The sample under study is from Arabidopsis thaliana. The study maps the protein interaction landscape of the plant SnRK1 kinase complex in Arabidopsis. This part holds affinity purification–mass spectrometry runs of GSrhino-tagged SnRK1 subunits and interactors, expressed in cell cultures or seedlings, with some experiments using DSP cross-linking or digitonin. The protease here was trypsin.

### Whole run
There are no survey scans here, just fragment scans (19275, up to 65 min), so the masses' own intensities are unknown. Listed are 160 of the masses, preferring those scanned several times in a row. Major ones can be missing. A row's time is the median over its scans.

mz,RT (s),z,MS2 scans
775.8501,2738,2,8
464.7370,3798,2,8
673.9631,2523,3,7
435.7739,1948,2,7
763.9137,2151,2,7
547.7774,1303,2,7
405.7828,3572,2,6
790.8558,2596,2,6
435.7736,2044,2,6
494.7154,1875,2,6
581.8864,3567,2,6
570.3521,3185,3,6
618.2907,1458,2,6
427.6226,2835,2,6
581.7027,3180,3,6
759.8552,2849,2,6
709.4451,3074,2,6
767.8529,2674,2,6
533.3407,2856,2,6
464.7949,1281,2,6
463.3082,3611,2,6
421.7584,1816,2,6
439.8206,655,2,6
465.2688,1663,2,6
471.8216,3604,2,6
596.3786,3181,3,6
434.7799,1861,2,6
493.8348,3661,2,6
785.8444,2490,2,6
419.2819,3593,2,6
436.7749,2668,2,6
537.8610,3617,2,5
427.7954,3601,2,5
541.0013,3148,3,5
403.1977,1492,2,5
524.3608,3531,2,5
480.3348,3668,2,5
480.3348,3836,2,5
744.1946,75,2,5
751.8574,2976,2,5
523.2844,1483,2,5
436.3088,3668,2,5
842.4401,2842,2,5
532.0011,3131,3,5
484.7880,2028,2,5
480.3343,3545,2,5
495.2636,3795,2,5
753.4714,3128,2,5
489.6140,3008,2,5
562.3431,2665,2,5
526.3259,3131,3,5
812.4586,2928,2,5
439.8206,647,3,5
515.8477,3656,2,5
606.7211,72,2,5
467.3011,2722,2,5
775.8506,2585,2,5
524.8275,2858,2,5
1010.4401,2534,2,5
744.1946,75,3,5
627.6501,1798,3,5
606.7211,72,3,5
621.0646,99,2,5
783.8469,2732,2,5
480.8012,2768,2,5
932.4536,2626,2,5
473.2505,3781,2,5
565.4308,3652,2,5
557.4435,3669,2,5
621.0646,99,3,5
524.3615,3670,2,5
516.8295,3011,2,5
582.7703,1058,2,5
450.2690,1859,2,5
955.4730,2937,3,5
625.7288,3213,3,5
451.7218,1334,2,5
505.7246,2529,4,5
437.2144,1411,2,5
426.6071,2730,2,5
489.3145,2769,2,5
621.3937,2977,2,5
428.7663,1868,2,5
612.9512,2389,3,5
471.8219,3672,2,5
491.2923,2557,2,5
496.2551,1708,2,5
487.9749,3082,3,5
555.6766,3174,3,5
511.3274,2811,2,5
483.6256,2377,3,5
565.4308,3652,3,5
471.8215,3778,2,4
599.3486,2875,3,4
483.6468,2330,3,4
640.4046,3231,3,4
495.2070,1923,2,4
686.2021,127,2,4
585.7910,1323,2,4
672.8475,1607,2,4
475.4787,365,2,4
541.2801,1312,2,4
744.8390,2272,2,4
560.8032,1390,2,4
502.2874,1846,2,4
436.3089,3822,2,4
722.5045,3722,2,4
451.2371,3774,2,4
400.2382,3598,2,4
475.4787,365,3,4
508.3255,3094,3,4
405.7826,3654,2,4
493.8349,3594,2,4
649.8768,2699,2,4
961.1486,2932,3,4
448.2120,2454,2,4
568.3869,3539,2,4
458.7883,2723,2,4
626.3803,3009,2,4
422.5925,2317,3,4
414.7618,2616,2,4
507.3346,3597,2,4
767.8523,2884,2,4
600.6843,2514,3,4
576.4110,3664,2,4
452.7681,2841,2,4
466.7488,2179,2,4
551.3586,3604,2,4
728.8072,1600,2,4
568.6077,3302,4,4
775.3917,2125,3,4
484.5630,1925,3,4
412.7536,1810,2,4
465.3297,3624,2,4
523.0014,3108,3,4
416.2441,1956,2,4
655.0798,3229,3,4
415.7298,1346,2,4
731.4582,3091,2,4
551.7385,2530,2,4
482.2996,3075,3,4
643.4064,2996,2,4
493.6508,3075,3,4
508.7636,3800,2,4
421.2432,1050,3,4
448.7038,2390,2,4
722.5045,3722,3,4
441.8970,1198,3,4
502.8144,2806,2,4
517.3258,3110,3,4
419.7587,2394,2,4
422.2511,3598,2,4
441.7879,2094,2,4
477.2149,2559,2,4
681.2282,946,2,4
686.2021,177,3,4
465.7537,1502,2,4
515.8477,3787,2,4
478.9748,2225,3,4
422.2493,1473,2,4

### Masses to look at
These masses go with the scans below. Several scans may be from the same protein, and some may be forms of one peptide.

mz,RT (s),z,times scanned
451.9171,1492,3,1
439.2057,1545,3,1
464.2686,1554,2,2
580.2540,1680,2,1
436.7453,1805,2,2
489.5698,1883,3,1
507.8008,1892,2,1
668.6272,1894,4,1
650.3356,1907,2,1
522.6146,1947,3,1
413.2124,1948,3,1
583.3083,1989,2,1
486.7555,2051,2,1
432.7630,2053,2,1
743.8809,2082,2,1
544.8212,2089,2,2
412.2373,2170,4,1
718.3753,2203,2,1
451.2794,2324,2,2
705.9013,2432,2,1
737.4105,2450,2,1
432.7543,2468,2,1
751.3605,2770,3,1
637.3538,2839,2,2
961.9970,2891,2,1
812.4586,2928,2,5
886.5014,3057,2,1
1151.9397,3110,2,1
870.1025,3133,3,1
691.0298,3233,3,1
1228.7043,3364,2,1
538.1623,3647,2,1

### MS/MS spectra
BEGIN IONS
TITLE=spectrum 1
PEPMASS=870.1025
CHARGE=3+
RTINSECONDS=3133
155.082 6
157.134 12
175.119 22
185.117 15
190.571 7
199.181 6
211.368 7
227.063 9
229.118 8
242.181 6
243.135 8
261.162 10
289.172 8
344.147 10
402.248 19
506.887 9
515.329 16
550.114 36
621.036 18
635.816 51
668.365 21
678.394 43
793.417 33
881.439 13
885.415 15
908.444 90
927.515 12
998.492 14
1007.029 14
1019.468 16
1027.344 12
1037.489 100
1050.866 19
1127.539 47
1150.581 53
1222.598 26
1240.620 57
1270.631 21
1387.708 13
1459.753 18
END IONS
Match: LDDFVASHLELFAIEDDYIQVR
Posterior probability: 0.99
Next best: n/a
From: DUF7725 domain-containing protein (AN1_LOCUS25624, A0A654GAV0)
Fragment ions:
y1: 175.119
y3: 402.248
y4: 515.329
y5: 678.394
y6: 793.417
y7: 908.444
y8: 1037.489
y9: 1150.581
b2: 229.118
b3: 344.147
b8: 885.415
b9: 998.492
b10: 1127.539
b11: 1240.620
b12: 1387.708
y8-H2O: 1019.468
b11-H2O: 1222.598
LE internal: 243.135
LF internal: 261.162

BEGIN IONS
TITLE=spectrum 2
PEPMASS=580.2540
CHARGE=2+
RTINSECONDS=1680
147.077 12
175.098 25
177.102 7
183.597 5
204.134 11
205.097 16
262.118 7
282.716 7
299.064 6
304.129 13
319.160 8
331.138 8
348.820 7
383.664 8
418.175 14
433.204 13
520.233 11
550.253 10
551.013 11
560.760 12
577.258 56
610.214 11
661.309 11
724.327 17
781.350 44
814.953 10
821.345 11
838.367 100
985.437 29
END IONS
Match: SSFGGFGSNDGK
Posterior probability: 0.99
Next best: n/a
From: DEAD-box ATP-dependent RNA helicase 53, mitochondrial (RH53, Q9LUW5) (or a close relative)
Fragment ions:
y2: 204.134
y3: 319.160
y4: 433.204
y5: 520.233
y6: 577.258
y7: 724.327
y8: 781.350
y9: 838.367
y10: 985.437
y9-NH3: 821.345
b3-H2O: 304.129
b5-H2O: 418.175
a2: 147.077
FG-CO internal: 177.102
FG internal: 205.097
FGG internal: 262.118

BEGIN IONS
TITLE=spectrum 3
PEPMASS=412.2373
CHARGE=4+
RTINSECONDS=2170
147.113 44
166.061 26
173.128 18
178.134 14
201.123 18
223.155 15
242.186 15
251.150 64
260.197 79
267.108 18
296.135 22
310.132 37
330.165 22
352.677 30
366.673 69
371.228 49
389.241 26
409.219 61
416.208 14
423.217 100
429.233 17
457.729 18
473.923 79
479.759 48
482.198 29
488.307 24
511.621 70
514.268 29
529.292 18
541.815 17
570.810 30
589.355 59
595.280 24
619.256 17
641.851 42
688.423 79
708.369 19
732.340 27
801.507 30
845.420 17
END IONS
Match: LLHEASGHIVTVELK
Posterior probability: 0.99
Next best: n/a
From: Small nuclear ribonucleoprotein SmD3b (SMD3B, Q9LM92)
Fragment ions:
y1: 147.113
y2: 260.197
y3: 389.241
y4: 488.307
y5: 589.355
y6: 688.423
y7: 801.507
y10^2+: 541.815
y12^2+: 641.851
y13^3+: 473.923
y14^3+: 511.621
b7: 708.369
b8: 845.420
b8^2+: 423.217
b9^2+: 479.759
b10^2+: 529.292
y2-H2O: 242.186
y3-H2O: 371.228
b11-H2O^2+: 570.810
VT-CO internal: 173.128
VT internal: 201.123
LH-CO internal: 223.155
LH internal: 251.150
HE internal: 267.108
TVE internal: 330.165
VTVE internal: 429.233

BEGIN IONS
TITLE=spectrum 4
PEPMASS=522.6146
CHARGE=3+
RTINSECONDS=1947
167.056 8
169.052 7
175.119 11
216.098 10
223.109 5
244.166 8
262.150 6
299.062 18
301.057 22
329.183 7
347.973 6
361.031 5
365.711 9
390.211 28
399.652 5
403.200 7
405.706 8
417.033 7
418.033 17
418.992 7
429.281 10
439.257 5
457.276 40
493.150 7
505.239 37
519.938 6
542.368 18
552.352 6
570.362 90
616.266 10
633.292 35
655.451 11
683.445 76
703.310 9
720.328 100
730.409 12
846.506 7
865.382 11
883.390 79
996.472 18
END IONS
Match: KGSAILIYSQDQSR
Posterior probability: 0.99
Next best: n/a
From: DEAD-box ATP-dependent RNA helicase 53, mitochondrial (RH53, Q9LUW5)
Fragment ions:
y1: 175.119
y2: 262.150
y3: 390.211
y4: 505.239
y5: 633.292
y6: 720.328
y7: 883.390
y8: 996.472
b5: 457.276
b6: 570.362
b7: 683.445
b8: 846.506
y5-NH3: 616.266
y7-H2O: 865.382
b6-H2O: 552.352
a5: 429.281
a6: 542.368
a7: 655.451
SQ internal: 216.098
GSAI internal: 329.183

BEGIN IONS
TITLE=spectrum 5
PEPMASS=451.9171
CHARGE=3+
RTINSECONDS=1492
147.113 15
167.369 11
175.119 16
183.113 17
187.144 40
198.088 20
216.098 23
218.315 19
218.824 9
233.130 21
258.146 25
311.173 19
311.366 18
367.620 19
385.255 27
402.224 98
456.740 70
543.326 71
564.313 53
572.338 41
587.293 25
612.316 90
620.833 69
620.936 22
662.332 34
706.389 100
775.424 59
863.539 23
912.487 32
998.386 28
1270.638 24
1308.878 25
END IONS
Match: LNTIHLEEKEK
Posterior probability: 0.99
Next best: n/a
From: Clathrin light chain 1 (At2g20760, Q9SKU1)
Fragment ions:
y1: 147.113
y5: 662.332
y6: 775.424
y7: 912.487
y7^2+: 456.740
y10^2+: 620.833
y2-H2O: 258.146
y10-NH3^2+: 612.316
b3-H2O: 311.173
b7-H2O^2+: 402.224
NT-H2O internal: 198.088
NT internal: 216.098

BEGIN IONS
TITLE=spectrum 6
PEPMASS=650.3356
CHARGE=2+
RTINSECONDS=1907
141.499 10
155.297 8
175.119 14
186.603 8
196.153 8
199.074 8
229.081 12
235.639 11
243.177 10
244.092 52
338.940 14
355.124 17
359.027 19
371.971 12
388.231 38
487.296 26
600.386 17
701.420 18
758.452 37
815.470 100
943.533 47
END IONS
Match: [Acetyl]-ADQQGGTIVGGVR
Posterior probability: 0.99
Next best: n/a
From: Cysteine proteinase inhibitor (C24_LOCUS21903, A0A5S9Y3G5)
Fragment ions:
y1: 175.119
y4: 388.231
y5: 487.296
y6: 600.386
y7: 701.420
y8: 758.452
y9: 815.470
y10: 943.533
b2: 229.081
DQ internal: 244.092

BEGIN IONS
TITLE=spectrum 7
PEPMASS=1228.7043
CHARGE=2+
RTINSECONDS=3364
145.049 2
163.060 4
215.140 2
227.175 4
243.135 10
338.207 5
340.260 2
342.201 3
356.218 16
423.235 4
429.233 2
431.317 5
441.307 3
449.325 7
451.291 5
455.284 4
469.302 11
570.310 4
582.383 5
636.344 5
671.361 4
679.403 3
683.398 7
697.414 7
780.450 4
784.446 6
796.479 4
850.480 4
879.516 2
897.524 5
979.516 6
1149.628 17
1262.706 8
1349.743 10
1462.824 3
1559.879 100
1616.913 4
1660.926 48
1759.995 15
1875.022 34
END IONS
Match: ELLLLDVTPLSLGIETLGGVFTR
Posterior probability: 0.99
Next best: n/a
From: Heat shock 70 kDa protein 10, mitochondrial (HSP70-10, Q9LDZ0)
Fragment ions:
y3: 423.235
y6: 636.344
y8: 850.480
y9: 979.516
y11: 1149.628
y12: 1262.706
y13: 1349.743
y14: 1462.824
y15: 1559.879
y15^2+: 780.450
y16: 1660.926
y17: 1759.995
y18: 1875.022
b2: 243.135
b3: 356.218
b4: 469.302
b5: 582.383
b6: 697.414
b7: 796.479
b8: 897.524
b3-H2O: 338.207
b4-H2O: 451.291
b6-H2O: 679.403
b8-H2O: 879.516
a2: 215.140
a4: 441.307
LL internal: 227.175
LLL internal: 340.260
LLD internal: 342.201
LDVT internal: 429.233
LLLD internal: 455.284

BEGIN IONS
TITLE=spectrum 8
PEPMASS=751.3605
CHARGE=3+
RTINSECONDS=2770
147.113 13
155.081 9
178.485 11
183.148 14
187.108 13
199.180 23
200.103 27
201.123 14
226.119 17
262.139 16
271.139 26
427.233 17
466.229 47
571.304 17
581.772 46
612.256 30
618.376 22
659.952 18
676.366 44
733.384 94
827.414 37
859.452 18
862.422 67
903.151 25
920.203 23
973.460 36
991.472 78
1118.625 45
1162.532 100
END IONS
Match: LLNHFMAYGDVEEGPLGFDK
Posterior probability: 0.90
Next best: n/a
From: UBP1-associated protein 2C (UBA2C, Q9LKA4)
Fragment ions:
y1: 147.113
y2: 262.139
y4: 466.229
y6: 676.366
y7: 733.384
y8: 862.422
y9: 991.472
b7: 827.414
b10: 1162.532
b10^2+: 581.772
b8-NH3: 973.460
a2: 199.180
GP internal: 155.081

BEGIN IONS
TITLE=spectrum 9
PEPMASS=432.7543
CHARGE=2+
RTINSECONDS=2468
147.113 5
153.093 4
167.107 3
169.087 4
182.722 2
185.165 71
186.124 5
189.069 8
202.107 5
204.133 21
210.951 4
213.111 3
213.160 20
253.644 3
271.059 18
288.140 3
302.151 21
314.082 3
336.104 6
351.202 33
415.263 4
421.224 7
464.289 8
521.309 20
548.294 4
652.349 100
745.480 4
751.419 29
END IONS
Match: IVMGLFGK
Posterior probability: 0.99
Next best: n/a
From: Peptidyl-prolyl cis-trans isomerase CYP20-1 (CYP20-1, Q9SP02)
Fragment ions:
y1: 147.113
y2: 204.133
y3: 351.202
y4: 464.289
y5: 521.309
y6: 652.349
y7: 751.419
b2: 213.160
y2-H2O: 186.124
a2: 185.165
MG internal: 189.069
VMG internal: 288.140
MGL internal: 302.151

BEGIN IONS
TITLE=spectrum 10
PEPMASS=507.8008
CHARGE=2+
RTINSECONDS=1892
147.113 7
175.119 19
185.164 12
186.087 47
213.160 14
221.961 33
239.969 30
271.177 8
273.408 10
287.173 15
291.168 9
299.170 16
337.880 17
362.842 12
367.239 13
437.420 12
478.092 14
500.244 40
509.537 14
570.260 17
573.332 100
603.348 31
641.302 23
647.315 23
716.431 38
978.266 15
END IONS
Match: ANIIVAAASGK
Posterior probability: 0.85
Next best: n/a
From: rRNA-processing protein EFG1 (AN1_LOCUS24569, A0A654G866)
Fragment ions:
y1: 147.113
y3: 291.168
y7: 603.348
y8: 716.431
b2: 186.087
b3: 299.170
a3: 271.177

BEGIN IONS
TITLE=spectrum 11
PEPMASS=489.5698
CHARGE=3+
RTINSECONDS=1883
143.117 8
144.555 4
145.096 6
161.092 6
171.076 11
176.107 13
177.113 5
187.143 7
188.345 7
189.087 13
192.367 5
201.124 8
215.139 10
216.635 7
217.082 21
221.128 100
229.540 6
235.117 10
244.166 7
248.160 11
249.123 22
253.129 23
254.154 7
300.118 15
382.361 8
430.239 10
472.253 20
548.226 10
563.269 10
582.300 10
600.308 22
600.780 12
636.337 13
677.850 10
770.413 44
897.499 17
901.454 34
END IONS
Match: TFTSEMGLQSHTK
Posterior probability: 0.99
Next best: n/a
From: Histone deacetylase HDT3 (HDT3, Q9LZR5)
Fragment ions:
y2: 248.160
y4: 472.253
y5: 600.308
y7: 770.413
y8: 901.454
b2: 249.123
y5-H2O: 582.300
y11-H2O^2+: 600.780
a2: 221.128
TS-CO internal: 161.092
TS-H2O internal: 171.076
TS internal: 189.087
SE internal: 217.082

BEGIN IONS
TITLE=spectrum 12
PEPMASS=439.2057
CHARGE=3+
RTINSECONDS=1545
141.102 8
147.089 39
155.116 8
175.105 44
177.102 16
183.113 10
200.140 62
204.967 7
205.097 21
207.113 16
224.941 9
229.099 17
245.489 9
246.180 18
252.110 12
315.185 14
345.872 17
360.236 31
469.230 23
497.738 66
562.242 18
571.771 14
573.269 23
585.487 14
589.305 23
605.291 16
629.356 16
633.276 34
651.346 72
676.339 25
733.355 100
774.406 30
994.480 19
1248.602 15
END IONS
Compared with scan 2, this peptide measures about 156.10 Da heavier. Shifted by that mass: that scan's y2 to 360.236 (y3 here), y4 to 589.305 (y5 here), y5 to 676.339 (y6 here), y6 to 733.355 (y7 here), y9 to 994.480 (y10 here).
Match: SSFGGFGSNDGKR
Posterior probability: 0.99
Next best: n/a
From: DEAD-box ATP-dependent RNA helicase 53, mitochondrial (RH53, Q9LUW5) (or a close relative)
Fragment ions:
y3: 360.236
y5: 589.305
y6: 676.339
y7: 733.355
y9^2+: 469.230
y10: 994.480
y10^2+: 497.738
b12-H2O^2+: 562.242

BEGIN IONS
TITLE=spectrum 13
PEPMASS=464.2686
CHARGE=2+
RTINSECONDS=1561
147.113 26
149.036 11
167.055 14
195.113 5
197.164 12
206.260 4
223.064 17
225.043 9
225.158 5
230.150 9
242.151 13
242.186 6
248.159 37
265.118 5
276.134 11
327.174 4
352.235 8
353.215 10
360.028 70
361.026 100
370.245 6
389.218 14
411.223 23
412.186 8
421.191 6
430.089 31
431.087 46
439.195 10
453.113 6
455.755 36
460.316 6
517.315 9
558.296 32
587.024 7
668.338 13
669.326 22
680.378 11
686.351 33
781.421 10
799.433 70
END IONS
Match: KLQFYTK
Posterior probability: 0.99
Next best: n/a
From: hypothetical protein (At2g01640, A0A178VZL7)
Fragment ions:
y1: 147.113
y2: 248.159
y3: 411.223
y4: 558.296
y5: 686.351
y6: 799.433
b2: 242.186
b3: 370.245
b4: 517.315
b5: 680.378
b6: 781.421
y2-H2O: 230.150
y5-H2O: 668.338
y5-NH3: 669.326
b2-NH3: 225.158
b3-H2O: 352.235
b3-NH3: 353.215
parent-NH3^2+: 455.755
LQ internal: 242.151
YT internal: 265.118
QF internal: 276.134
LQF internal: 389.218
FYT internal: 412.186
QFY internal: 439.195

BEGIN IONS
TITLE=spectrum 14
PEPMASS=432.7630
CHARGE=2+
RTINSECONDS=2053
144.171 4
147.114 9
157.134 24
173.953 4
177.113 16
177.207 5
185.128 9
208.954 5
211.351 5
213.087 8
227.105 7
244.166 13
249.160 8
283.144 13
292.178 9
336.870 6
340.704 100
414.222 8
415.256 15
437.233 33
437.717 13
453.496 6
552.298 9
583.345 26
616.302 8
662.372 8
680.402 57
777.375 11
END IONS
Match: LAPPELPK
Posterior probability: 0.85
Next best: n/a
From: Coiled-coil domain-containing protein 12 (At3g05070, A0A384KZN9)
Fragment ions:
y1: 147.114
y2: 244.166
y5: 583.345
y5^2+: 292.178
y6: 680.402
y6^2+: 340.704
b2: 185.128
a2: 157.134
PE internal: 227.105

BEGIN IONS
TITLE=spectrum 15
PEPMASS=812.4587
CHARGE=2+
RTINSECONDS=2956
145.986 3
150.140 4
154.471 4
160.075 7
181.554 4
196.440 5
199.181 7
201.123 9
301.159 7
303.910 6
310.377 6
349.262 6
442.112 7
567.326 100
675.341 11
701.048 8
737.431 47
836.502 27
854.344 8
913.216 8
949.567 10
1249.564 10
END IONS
Match: LLGEFDLVGIPPSPR[Methyl]
Posterior probability: 0.35
Next best: n/a
From: Heat shock 70 kDa protein 10, mitochondrial (HSP70-10, Q9LDZ0), if the peptide is right
Fragment ions:
y5: 567.326
y7: 737.431
y8: 836.502
b6: 675.341
a2: 199.181

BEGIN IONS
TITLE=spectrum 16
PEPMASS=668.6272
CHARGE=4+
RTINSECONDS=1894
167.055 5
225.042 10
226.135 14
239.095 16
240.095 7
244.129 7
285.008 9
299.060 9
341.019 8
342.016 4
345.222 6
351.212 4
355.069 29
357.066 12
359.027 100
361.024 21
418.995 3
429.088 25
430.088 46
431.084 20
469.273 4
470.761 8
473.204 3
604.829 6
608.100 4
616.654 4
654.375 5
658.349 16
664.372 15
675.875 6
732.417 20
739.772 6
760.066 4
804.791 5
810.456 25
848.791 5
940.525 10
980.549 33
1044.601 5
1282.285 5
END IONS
Match: KDPDKKPSVNVIQGPKPGKPTDLGR
Posterior probability: 0.90
Next best: n/a
From: Clathrin light chain 1 (At2g20760, Q9SKU1)
Fragment ions:
y3: 345.222
y6: 658.349
y9: 940.525
y9^2+: 470.761
y13^2+: 675.875
y14^2+: 732.417
y19^2+: 980.549
y20^2+: 1044.601
b2: 244.129
b11^2+: 604.829
parent-NH3^4+: 664.372
PDKK internal: 469.273

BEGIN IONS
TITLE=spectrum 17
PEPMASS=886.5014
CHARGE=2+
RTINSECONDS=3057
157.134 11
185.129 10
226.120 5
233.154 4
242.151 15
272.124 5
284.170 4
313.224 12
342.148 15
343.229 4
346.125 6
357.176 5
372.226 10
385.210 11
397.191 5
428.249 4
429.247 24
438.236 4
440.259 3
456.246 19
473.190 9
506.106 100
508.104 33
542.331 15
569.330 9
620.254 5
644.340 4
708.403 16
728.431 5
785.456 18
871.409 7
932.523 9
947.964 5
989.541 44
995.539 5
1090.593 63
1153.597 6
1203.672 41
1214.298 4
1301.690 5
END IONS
Match: AIGVDILTGFGSVLGPQK
Posterior probability: 0.99
Next best: n/a
From: Dihydrolipoyl dehydrogenase 1, chloroplastic (LPD1, A8MS68)
Fragment ions:
y3: 372.226
y4: 429.247
y5: 542.331
y7: 728.431
y8: 785.456
y9: 932.523
y10: 989.541
y11: 1090.593
y12: 1203.672
b2: 185.129
b3: 242.151
b5: 456.246
b6: 569.330
b5-H2O: 438.236
a2: 157.134
a5: 428.249
PQ internal: 226.120
GVD internal: 272.124
IGVD internal: 385.210

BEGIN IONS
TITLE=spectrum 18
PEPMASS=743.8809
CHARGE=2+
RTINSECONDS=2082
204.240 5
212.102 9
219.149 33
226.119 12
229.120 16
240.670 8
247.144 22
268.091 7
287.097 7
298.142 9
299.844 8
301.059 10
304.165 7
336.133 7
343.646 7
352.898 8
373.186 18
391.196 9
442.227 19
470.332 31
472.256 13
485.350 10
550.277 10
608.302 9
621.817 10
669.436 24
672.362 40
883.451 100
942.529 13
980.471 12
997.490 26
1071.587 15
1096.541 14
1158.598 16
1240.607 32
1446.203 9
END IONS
Match: VFGSVNPNPAEVEK
Posterior probability: 0.90
Next best: n/a
From: Protein EMSY-LIKE 3 (EML3, F4K2F0)
Fragment ions:
y6: 672.362
y8: 883.451
y8^2+: 442.227
y9: 997.490
y12: 1240.607
b2: 247.144
b3: 304.165
b4: 391.196
y9-NH3: 980.471
b4-H2O: 373.186
b5-H2O: 472.256
a2: 219.149
NP internal: 212.102
EV internal: 229.120
PNPAEV internal: 608.302

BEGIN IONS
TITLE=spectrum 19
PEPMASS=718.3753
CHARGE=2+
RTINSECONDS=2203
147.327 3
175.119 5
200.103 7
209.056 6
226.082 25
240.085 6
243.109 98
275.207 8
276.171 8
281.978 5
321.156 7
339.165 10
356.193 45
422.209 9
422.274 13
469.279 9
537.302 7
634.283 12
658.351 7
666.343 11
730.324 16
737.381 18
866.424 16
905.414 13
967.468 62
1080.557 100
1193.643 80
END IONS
Match: NQIITEAEDFKK
Posterior probability: 0.99
Next best: n/a
From: Clathrin light chain 1 (At2g20760, Q9SKU1)
Fragment ions:
y2: 275.207
y3: 422.274
y4: 537.302
y5: 666.343
y6: 737.381
y7: 866.424
y8: 967.468
y9: 1080.557
y10: 1193.643
b2: 243.109
b3: 356.193
b4: 469.279
b2-NH3: 226.082
b3-NH3: 339.165
FK internal: 276.171

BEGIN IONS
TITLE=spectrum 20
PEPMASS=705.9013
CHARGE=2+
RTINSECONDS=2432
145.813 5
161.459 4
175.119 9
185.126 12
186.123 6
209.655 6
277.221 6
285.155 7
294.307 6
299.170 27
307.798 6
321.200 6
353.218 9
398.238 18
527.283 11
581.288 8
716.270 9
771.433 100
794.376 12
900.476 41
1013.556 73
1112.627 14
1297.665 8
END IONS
Match: IANVLEPGETVLR
Posterior probability: 0.99
Next best: n/a
From: Uncharacterized protein T5E8_190 (T5E8_190, Q9FY76)
Fragment ions:
y1: 175.119
y7: 771.433
y8: 900.476
y9: 1013.556
y10: 1112.627
b2: 185.126
b3: 299.170
b4: 398.238
ANV internal: 285.155

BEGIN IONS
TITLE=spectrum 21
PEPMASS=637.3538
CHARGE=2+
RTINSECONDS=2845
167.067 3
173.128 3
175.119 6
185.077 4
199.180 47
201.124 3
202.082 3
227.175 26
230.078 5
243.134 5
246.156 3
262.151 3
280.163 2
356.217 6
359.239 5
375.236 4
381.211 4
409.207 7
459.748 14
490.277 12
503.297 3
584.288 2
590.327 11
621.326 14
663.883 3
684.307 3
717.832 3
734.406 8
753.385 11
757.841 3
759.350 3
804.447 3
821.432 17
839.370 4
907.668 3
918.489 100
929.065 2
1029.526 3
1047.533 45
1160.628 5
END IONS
Match: IIEPSLMMLAR
Posterior probability: 0.99
Next best: n/a
From: Ubiquitin-ribosomal protein eL40z fusion protein (RPL40A, B9DHA6)
Fragment ions:
y1: 175.119
y2: 246.156
y3: 359.239
y4: 490.277
y5: 621.326
y6: 734.406
y7: 821.432
y8: 918.489
y8^2+: 459.748
y9: 1047.533
y10: 1160.628
b2: 227.175
b3: 356.217
y9-H2O: 1029.526
a2: 199.180
SL-CO internal: 173.128
SL internal: 201.124
IE internal: 243.134

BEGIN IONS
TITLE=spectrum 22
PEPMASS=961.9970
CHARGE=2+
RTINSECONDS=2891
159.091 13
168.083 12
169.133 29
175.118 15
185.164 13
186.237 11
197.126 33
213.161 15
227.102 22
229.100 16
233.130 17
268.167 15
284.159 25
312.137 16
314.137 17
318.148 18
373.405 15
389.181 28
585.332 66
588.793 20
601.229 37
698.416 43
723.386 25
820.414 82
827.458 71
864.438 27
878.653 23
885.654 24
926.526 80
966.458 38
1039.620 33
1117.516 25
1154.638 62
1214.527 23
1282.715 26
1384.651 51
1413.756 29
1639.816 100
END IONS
Match: PVSPEMQDIVELPEIAR
Posterior probability: 0.99
Next best: n/a
From: DM2 domain-containing protein (At2g14880, A0A5S9WY68)
Fragment ions:
y1: 175.118
y5: 585.332
y6: 698.416
y7: 827.458
y8: 926.526
y9: 1039.620
y10: 1154.638
y14: 1639.816
y14^2+: 820.414
b2: 197.126
b3: 284.159
a2: 169.133
IV-CO internal: 185.164
IV internal: 213.161
PE internal: 227.102
PEMQD internal: 601.229

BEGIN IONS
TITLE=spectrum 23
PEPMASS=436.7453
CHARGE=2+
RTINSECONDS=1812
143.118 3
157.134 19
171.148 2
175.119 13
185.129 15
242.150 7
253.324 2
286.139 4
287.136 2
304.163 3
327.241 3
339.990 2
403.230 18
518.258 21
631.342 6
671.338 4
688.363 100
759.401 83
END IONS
Match: IAGLDVER
Posterior probability: 0.99
Next best: n/a
From: Heat shock 70 kDa protein 10, mitochondrial (HSP70-10, Q9LDZ0)
Fragment ions:
y1: 175.119
y2: 304.163
y3: 403.230
y4: 518.258
y5: 631.342
y6: 688.363
y7: 759.401
b2: 185.129
b3: 242.150
y2-NH3: 287.136
y6-NH3: 671.338
a2: 157.134
GLD internal: 286.139

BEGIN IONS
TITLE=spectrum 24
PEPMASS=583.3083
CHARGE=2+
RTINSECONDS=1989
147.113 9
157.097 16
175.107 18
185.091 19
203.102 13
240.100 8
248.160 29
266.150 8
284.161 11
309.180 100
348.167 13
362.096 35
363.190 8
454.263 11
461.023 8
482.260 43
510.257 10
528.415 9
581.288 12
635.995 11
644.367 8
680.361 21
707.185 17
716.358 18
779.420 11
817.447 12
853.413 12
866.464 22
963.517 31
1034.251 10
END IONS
Match: TTPSVVAFN[Deamidated]TK
Posterior probability: 0.99
Next best: n/a
From: Heat shock 70 kDa protein 10, mitochondrial (HSP70-10, Q9LDZ0)
Fragment ions:
y1: 147.113
y2: 248.160
y3: 363.190
y4: 510.257
y5: 581.288
y6: 680.361
y7: 779.420
y8: 866.464
y9: 963.517
y9^2+: 482.260
b2: 203.102
b2-H2O: 185.091
a2: 175.107
PSV-H2O internal: 266.150
PSV internal: 284.161
PSVVA internal: 454.263

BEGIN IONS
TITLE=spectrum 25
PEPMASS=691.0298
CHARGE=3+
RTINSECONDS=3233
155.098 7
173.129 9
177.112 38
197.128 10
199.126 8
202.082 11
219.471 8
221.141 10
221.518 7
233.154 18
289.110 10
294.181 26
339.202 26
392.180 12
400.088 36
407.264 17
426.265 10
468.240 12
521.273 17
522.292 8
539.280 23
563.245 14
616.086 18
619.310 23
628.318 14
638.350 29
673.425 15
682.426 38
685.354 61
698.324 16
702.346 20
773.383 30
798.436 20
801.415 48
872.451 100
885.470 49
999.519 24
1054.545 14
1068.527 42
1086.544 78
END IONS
Match: VPIQEAYAISNSLYDLFK
Posterior probability: 0.99
Next best: n/a
From: hypothetical protein (At1g73940, A0A178W7B5)
Fragment ions:
y2: 294.181
y3: 407.264
y4: 522.292
y5: 685.354
y6: 798.436
y7: 885.470
y8: 999.519
y9: 1086.544
b2: 197.128
b6: 638.350
b7: 801.415
b8: 872.451
y9-H2O: 1068.527
b10-H2O: 1054.545
SN internal: 202.082
PIQ internal: 339.202
LYD internal: 392.180
PIQEA internal: 539.280
PIQEAY internal: 702.346

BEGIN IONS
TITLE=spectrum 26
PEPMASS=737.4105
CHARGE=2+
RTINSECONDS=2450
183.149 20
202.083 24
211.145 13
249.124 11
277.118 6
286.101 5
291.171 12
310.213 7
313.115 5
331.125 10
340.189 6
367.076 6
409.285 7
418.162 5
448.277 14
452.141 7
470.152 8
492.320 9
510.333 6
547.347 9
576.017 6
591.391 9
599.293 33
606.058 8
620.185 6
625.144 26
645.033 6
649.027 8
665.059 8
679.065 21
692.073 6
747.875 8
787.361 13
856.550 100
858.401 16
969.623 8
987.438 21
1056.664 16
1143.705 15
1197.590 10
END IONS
Match: SNESSIPLVVTVTK
Posterior probability: 0.99
Next best: n/a
From: Uncharacterized protein At2g39795, mitochondrial (At2g39795, Q8W487)
Fragment ions:
y4: 448.277
y5: 547.347
y8: 856.550
y9: 969.623
y10: 1056.664
y11: 1143.705
b2: 202.083
b3: 331.125
b4: 418.162
b3-H2O: 313.115
PLV internal: 310.213
PLVVT internal: 510.333

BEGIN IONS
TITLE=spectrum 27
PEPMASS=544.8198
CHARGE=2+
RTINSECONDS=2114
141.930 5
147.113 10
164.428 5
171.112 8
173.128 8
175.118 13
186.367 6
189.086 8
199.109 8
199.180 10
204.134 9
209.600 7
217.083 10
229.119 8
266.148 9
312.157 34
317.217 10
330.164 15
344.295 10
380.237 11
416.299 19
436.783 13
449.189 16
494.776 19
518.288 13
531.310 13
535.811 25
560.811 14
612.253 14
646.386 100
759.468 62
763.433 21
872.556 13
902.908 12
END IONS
Match: ESLITELRK
Posterior probability: 0.98
Next best: n/a
From: Protein EMSY-LIKE 3 (EML3, F4K2F0) (or a close relative)
Fragment ions:
y1: 147.113
y3: 416.299
y5: 646.386
y6: 759.468
y6^2+: 380.237
y7: 872.556
y7^2+: 436.783
b2: 217.083
b3: 330.164
b3-H2O: 312.157
a2: 189.086
parent-H2O^2+: 535.811

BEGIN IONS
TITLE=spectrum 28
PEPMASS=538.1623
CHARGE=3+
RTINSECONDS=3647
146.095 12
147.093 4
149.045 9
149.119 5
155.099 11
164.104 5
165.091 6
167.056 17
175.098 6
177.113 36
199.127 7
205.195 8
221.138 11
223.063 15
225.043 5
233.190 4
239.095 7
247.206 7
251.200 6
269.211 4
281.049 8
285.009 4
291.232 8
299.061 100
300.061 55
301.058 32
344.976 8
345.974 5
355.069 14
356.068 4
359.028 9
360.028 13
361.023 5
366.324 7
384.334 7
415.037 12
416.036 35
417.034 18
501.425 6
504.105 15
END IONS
Match: none found

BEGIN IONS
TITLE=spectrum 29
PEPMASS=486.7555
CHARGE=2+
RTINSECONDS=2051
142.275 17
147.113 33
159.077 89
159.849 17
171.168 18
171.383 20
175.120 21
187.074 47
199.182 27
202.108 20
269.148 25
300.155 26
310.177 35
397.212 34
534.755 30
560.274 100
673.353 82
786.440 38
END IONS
Match: DALIYSYK
Posterior probability: 0.99
Next best: n/a
From: Inhibitor I9 domain-containing protein (Q8LAP0)
Fragment ions:
y1: 147.113
y2: 310.177
y3: 397.212
y4: 560.274
y5: 673.353
y6: 786.440
b2: 187.074
b3: 300.155
a2: 159.077

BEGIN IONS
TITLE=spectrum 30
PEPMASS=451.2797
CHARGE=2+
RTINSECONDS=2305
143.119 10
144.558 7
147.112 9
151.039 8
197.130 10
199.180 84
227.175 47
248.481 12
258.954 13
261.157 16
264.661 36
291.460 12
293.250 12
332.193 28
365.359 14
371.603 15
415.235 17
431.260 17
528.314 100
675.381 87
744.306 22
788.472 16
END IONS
Match: LLFPVANK
Posterior probability: 0.99
Next best: n/a
From: FCS-Like Zinc finger 11 (FLZ11, Q9SL94)
Fragment ions:
y1: 147.112
y2: 261.157
y3: 332.193
y4: 431.260
y5: 528.314
y5^2+: 264.661
y6: 675.381
y7: 788.472
b2: 227.175
a2: 199.180
PV internal: 197.130
FPVA internal: 415.235

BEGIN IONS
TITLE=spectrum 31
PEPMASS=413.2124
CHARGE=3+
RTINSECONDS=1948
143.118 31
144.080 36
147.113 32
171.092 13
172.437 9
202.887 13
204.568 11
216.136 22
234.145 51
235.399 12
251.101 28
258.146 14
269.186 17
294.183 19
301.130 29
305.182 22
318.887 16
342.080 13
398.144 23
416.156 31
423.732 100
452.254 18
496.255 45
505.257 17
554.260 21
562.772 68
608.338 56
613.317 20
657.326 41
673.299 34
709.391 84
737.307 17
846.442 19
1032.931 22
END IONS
Match: IDYHTGVFASK
Posterior probability: 0.99
Next best: n/a
From: Dihydrolipoyl dehydrogenase 1, chloroplastic (LPD1, A8MS68) (or a close relative)
Fragment ions:
y1: 147.113
y2: 234.145
y3: 305.182
y4: 452.254
y6: 608.338
y7: 709.391
y8: 846.442
y8^2+: 423.732
y9^2+: 505.257
y10^2+: 562.772
y2-H2O: 216.136
y9-H2O^2+: 496.255
y10-NH3^2+: 554.260
TGV internal: 258.146
YH internal: 301.130
DYH internal: 416.156

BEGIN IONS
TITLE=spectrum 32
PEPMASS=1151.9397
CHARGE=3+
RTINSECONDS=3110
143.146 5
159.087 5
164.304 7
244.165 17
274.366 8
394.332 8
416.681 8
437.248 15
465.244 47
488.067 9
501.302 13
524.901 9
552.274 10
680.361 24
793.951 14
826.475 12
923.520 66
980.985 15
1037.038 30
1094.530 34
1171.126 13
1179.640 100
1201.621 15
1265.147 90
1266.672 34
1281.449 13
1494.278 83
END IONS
Match: VLDHPAFQADPVGSIFQHLLSQQPPVEEKPK with an M+2 precursor
Posterior probability: 0.90
Next best: n/a
From: hypothetical protein (At2g01640, A0A178VZL7)
Fragment ions:
y2: 244.165
y4: 501.302
y7: 826.475
y8: 923.520
y10: 1179.640
y11: 1266.672
y27^2+: 1494.278
b4: 465.244
b10: 1094.530
b19^2+: 1037.038
b23^2+: 1265.147
y21-NH3^2+: 1171.126
a4: 437.248
PPVEEK internal: 680.361

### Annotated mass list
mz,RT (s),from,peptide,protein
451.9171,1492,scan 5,LNTIHLEEKEK,At2g20760
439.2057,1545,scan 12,SSFGGFGSNDGKR,RH53 (or a close relative)
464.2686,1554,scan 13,KLQFYTK,hypothetical protein (A0A178VZL7)
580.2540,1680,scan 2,SSFGGFGSNDGK,RH53 (or a close relative)
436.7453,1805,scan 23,IAGLDVER,HSP70-10
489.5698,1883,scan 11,TFTSEMGLQSHTK,HDT3
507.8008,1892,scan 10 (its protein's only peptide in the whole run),ANIIVAAASGK,rRNA-processing protein EFG1 (A0A654G866) (rests on one peptide)
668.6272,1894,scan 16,KDPDKKPSVNVIQGPKPGKPTDLGR,At2g20760
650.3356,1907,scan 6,[Acetyl]-ADQQGGTIVGGVR,Cysteine proteinase inhibitor (A0A5S9Y3G5)
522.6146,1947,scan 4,KGSAILIYSQDQSR,RH53
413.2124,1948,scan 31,IDYHTGVFASK,LPD1 (or a close relative)
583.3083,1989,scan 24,TTPSVVAFN[Deamidated]TK,HSP70-10
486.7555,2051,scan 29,DALIYSYK,Inhibitor I9 domain-containing protein (Q8LAP0)
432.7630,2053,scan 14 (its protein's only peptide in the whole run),LAPPELPK,Coiled-coil domain-containing protein 12 (A0A384KZN9) (rests on one peptide)
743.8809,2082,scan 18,VFGSVNPNPAEVEK,EML3
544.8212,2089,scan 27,ESLITELRK,EML3 (or a close relative)
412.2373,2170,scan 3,LLHEASGHIVTVELK,SMD3B
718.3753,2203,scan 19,NQIITEAEDFKK,At2g20760
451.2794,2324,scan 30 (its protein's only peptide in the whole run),LLFPVANK,FLZ11 (rests on one peptide)
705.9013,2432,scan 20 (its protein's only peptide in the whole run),IANVLEPGETVLR,Uncharacterized protein T5E8_190 (Q9FY76) (rests on one peptide)
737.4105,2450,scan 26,SNESSIPLVVTVTK,At2g39795
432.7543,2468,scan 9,IVMGLFGK,CYP20-1
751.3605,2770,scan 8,LLNHFMAYGDVEEGPLGFDK,UBA2C
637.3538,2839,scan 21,IIEPSLMMLAR,RPL40A
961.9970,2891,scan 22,PVSPEMQDIVELPEIAR,DM2 domain-containing protein (A0A5S9WY68)
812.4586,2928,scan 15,LLGEFDLVGIPPSPR[Methyl] (only a guess),"HSP70-10, if the peptide is right"
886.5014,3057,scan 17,AIGVDILTGFGSVLGPQK,LPD1
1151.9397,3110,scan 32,VLDHPAFQADPVGSIFQHLLSQQPPVEEKPK with an M+2 precursor,hypothetical protein (A0A178VZL7)
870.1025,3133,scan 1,LDDFVASHLELFAIEDDYIQVR,DUF7725 domain-containing protein (A0A654GAV0)
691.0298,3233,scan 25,VPIQEAYAISNSLYDLFK,hypothetical protein (A0A178W7B5)
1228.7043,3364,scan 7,ELLLLDVTPLSLGIETLGGVFTR,HSP70-10
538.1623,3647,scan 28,unlabelled,-

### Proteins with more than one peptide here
- Scans 2, 4 and 12: 3 peptides of DEAD-box ATP-dependent RNA helicase 53, mitochondrial (RH53, Q9LUW5). These scans cover residues 445-458 and 602-614 of its 616 residues. 2 of the peptides could also come from a close relative.
- Scans 5, 16 and 19: 3 peptides of Clathrin light chain 1 (At2g20760, Q9SKU1). These scans cover residues 117-127, 134-145 and 206-230 of its 338 residues.
- Scans 7, 23 and 24: 3 peptides of Heat shock 70 kDa protein 10, mitochondrial (HSP70-10, Q9LDZ0). These scans cover residues 90-100, 215-222 and 437-459 of its 682 residues. Scan 15 may belong here too.
- Scans 13 and 32: 2 peptides of hypothetical protein (At2g01640, A0A178VZL7). These scans cover residues 21-27 and 103-133 of its 156 residues.
- Scans 17 and 31: 2 peptides of Dihydrolipoyl dehydrogenase 1, chloroplastic (LPD1, A8MS68). These scans cover residues 189-206 and 311-321 of its 623 residues. 1 of the peptides could also come from a close relative.
- Scans 18 and 27: 2 peptides of Protein EMSY-LIKE 3 (EML3, F4K2F0). These scans cover residues 81-89 and 354-367 of its 397 residues. 1 of the peptides could also come from a close relative.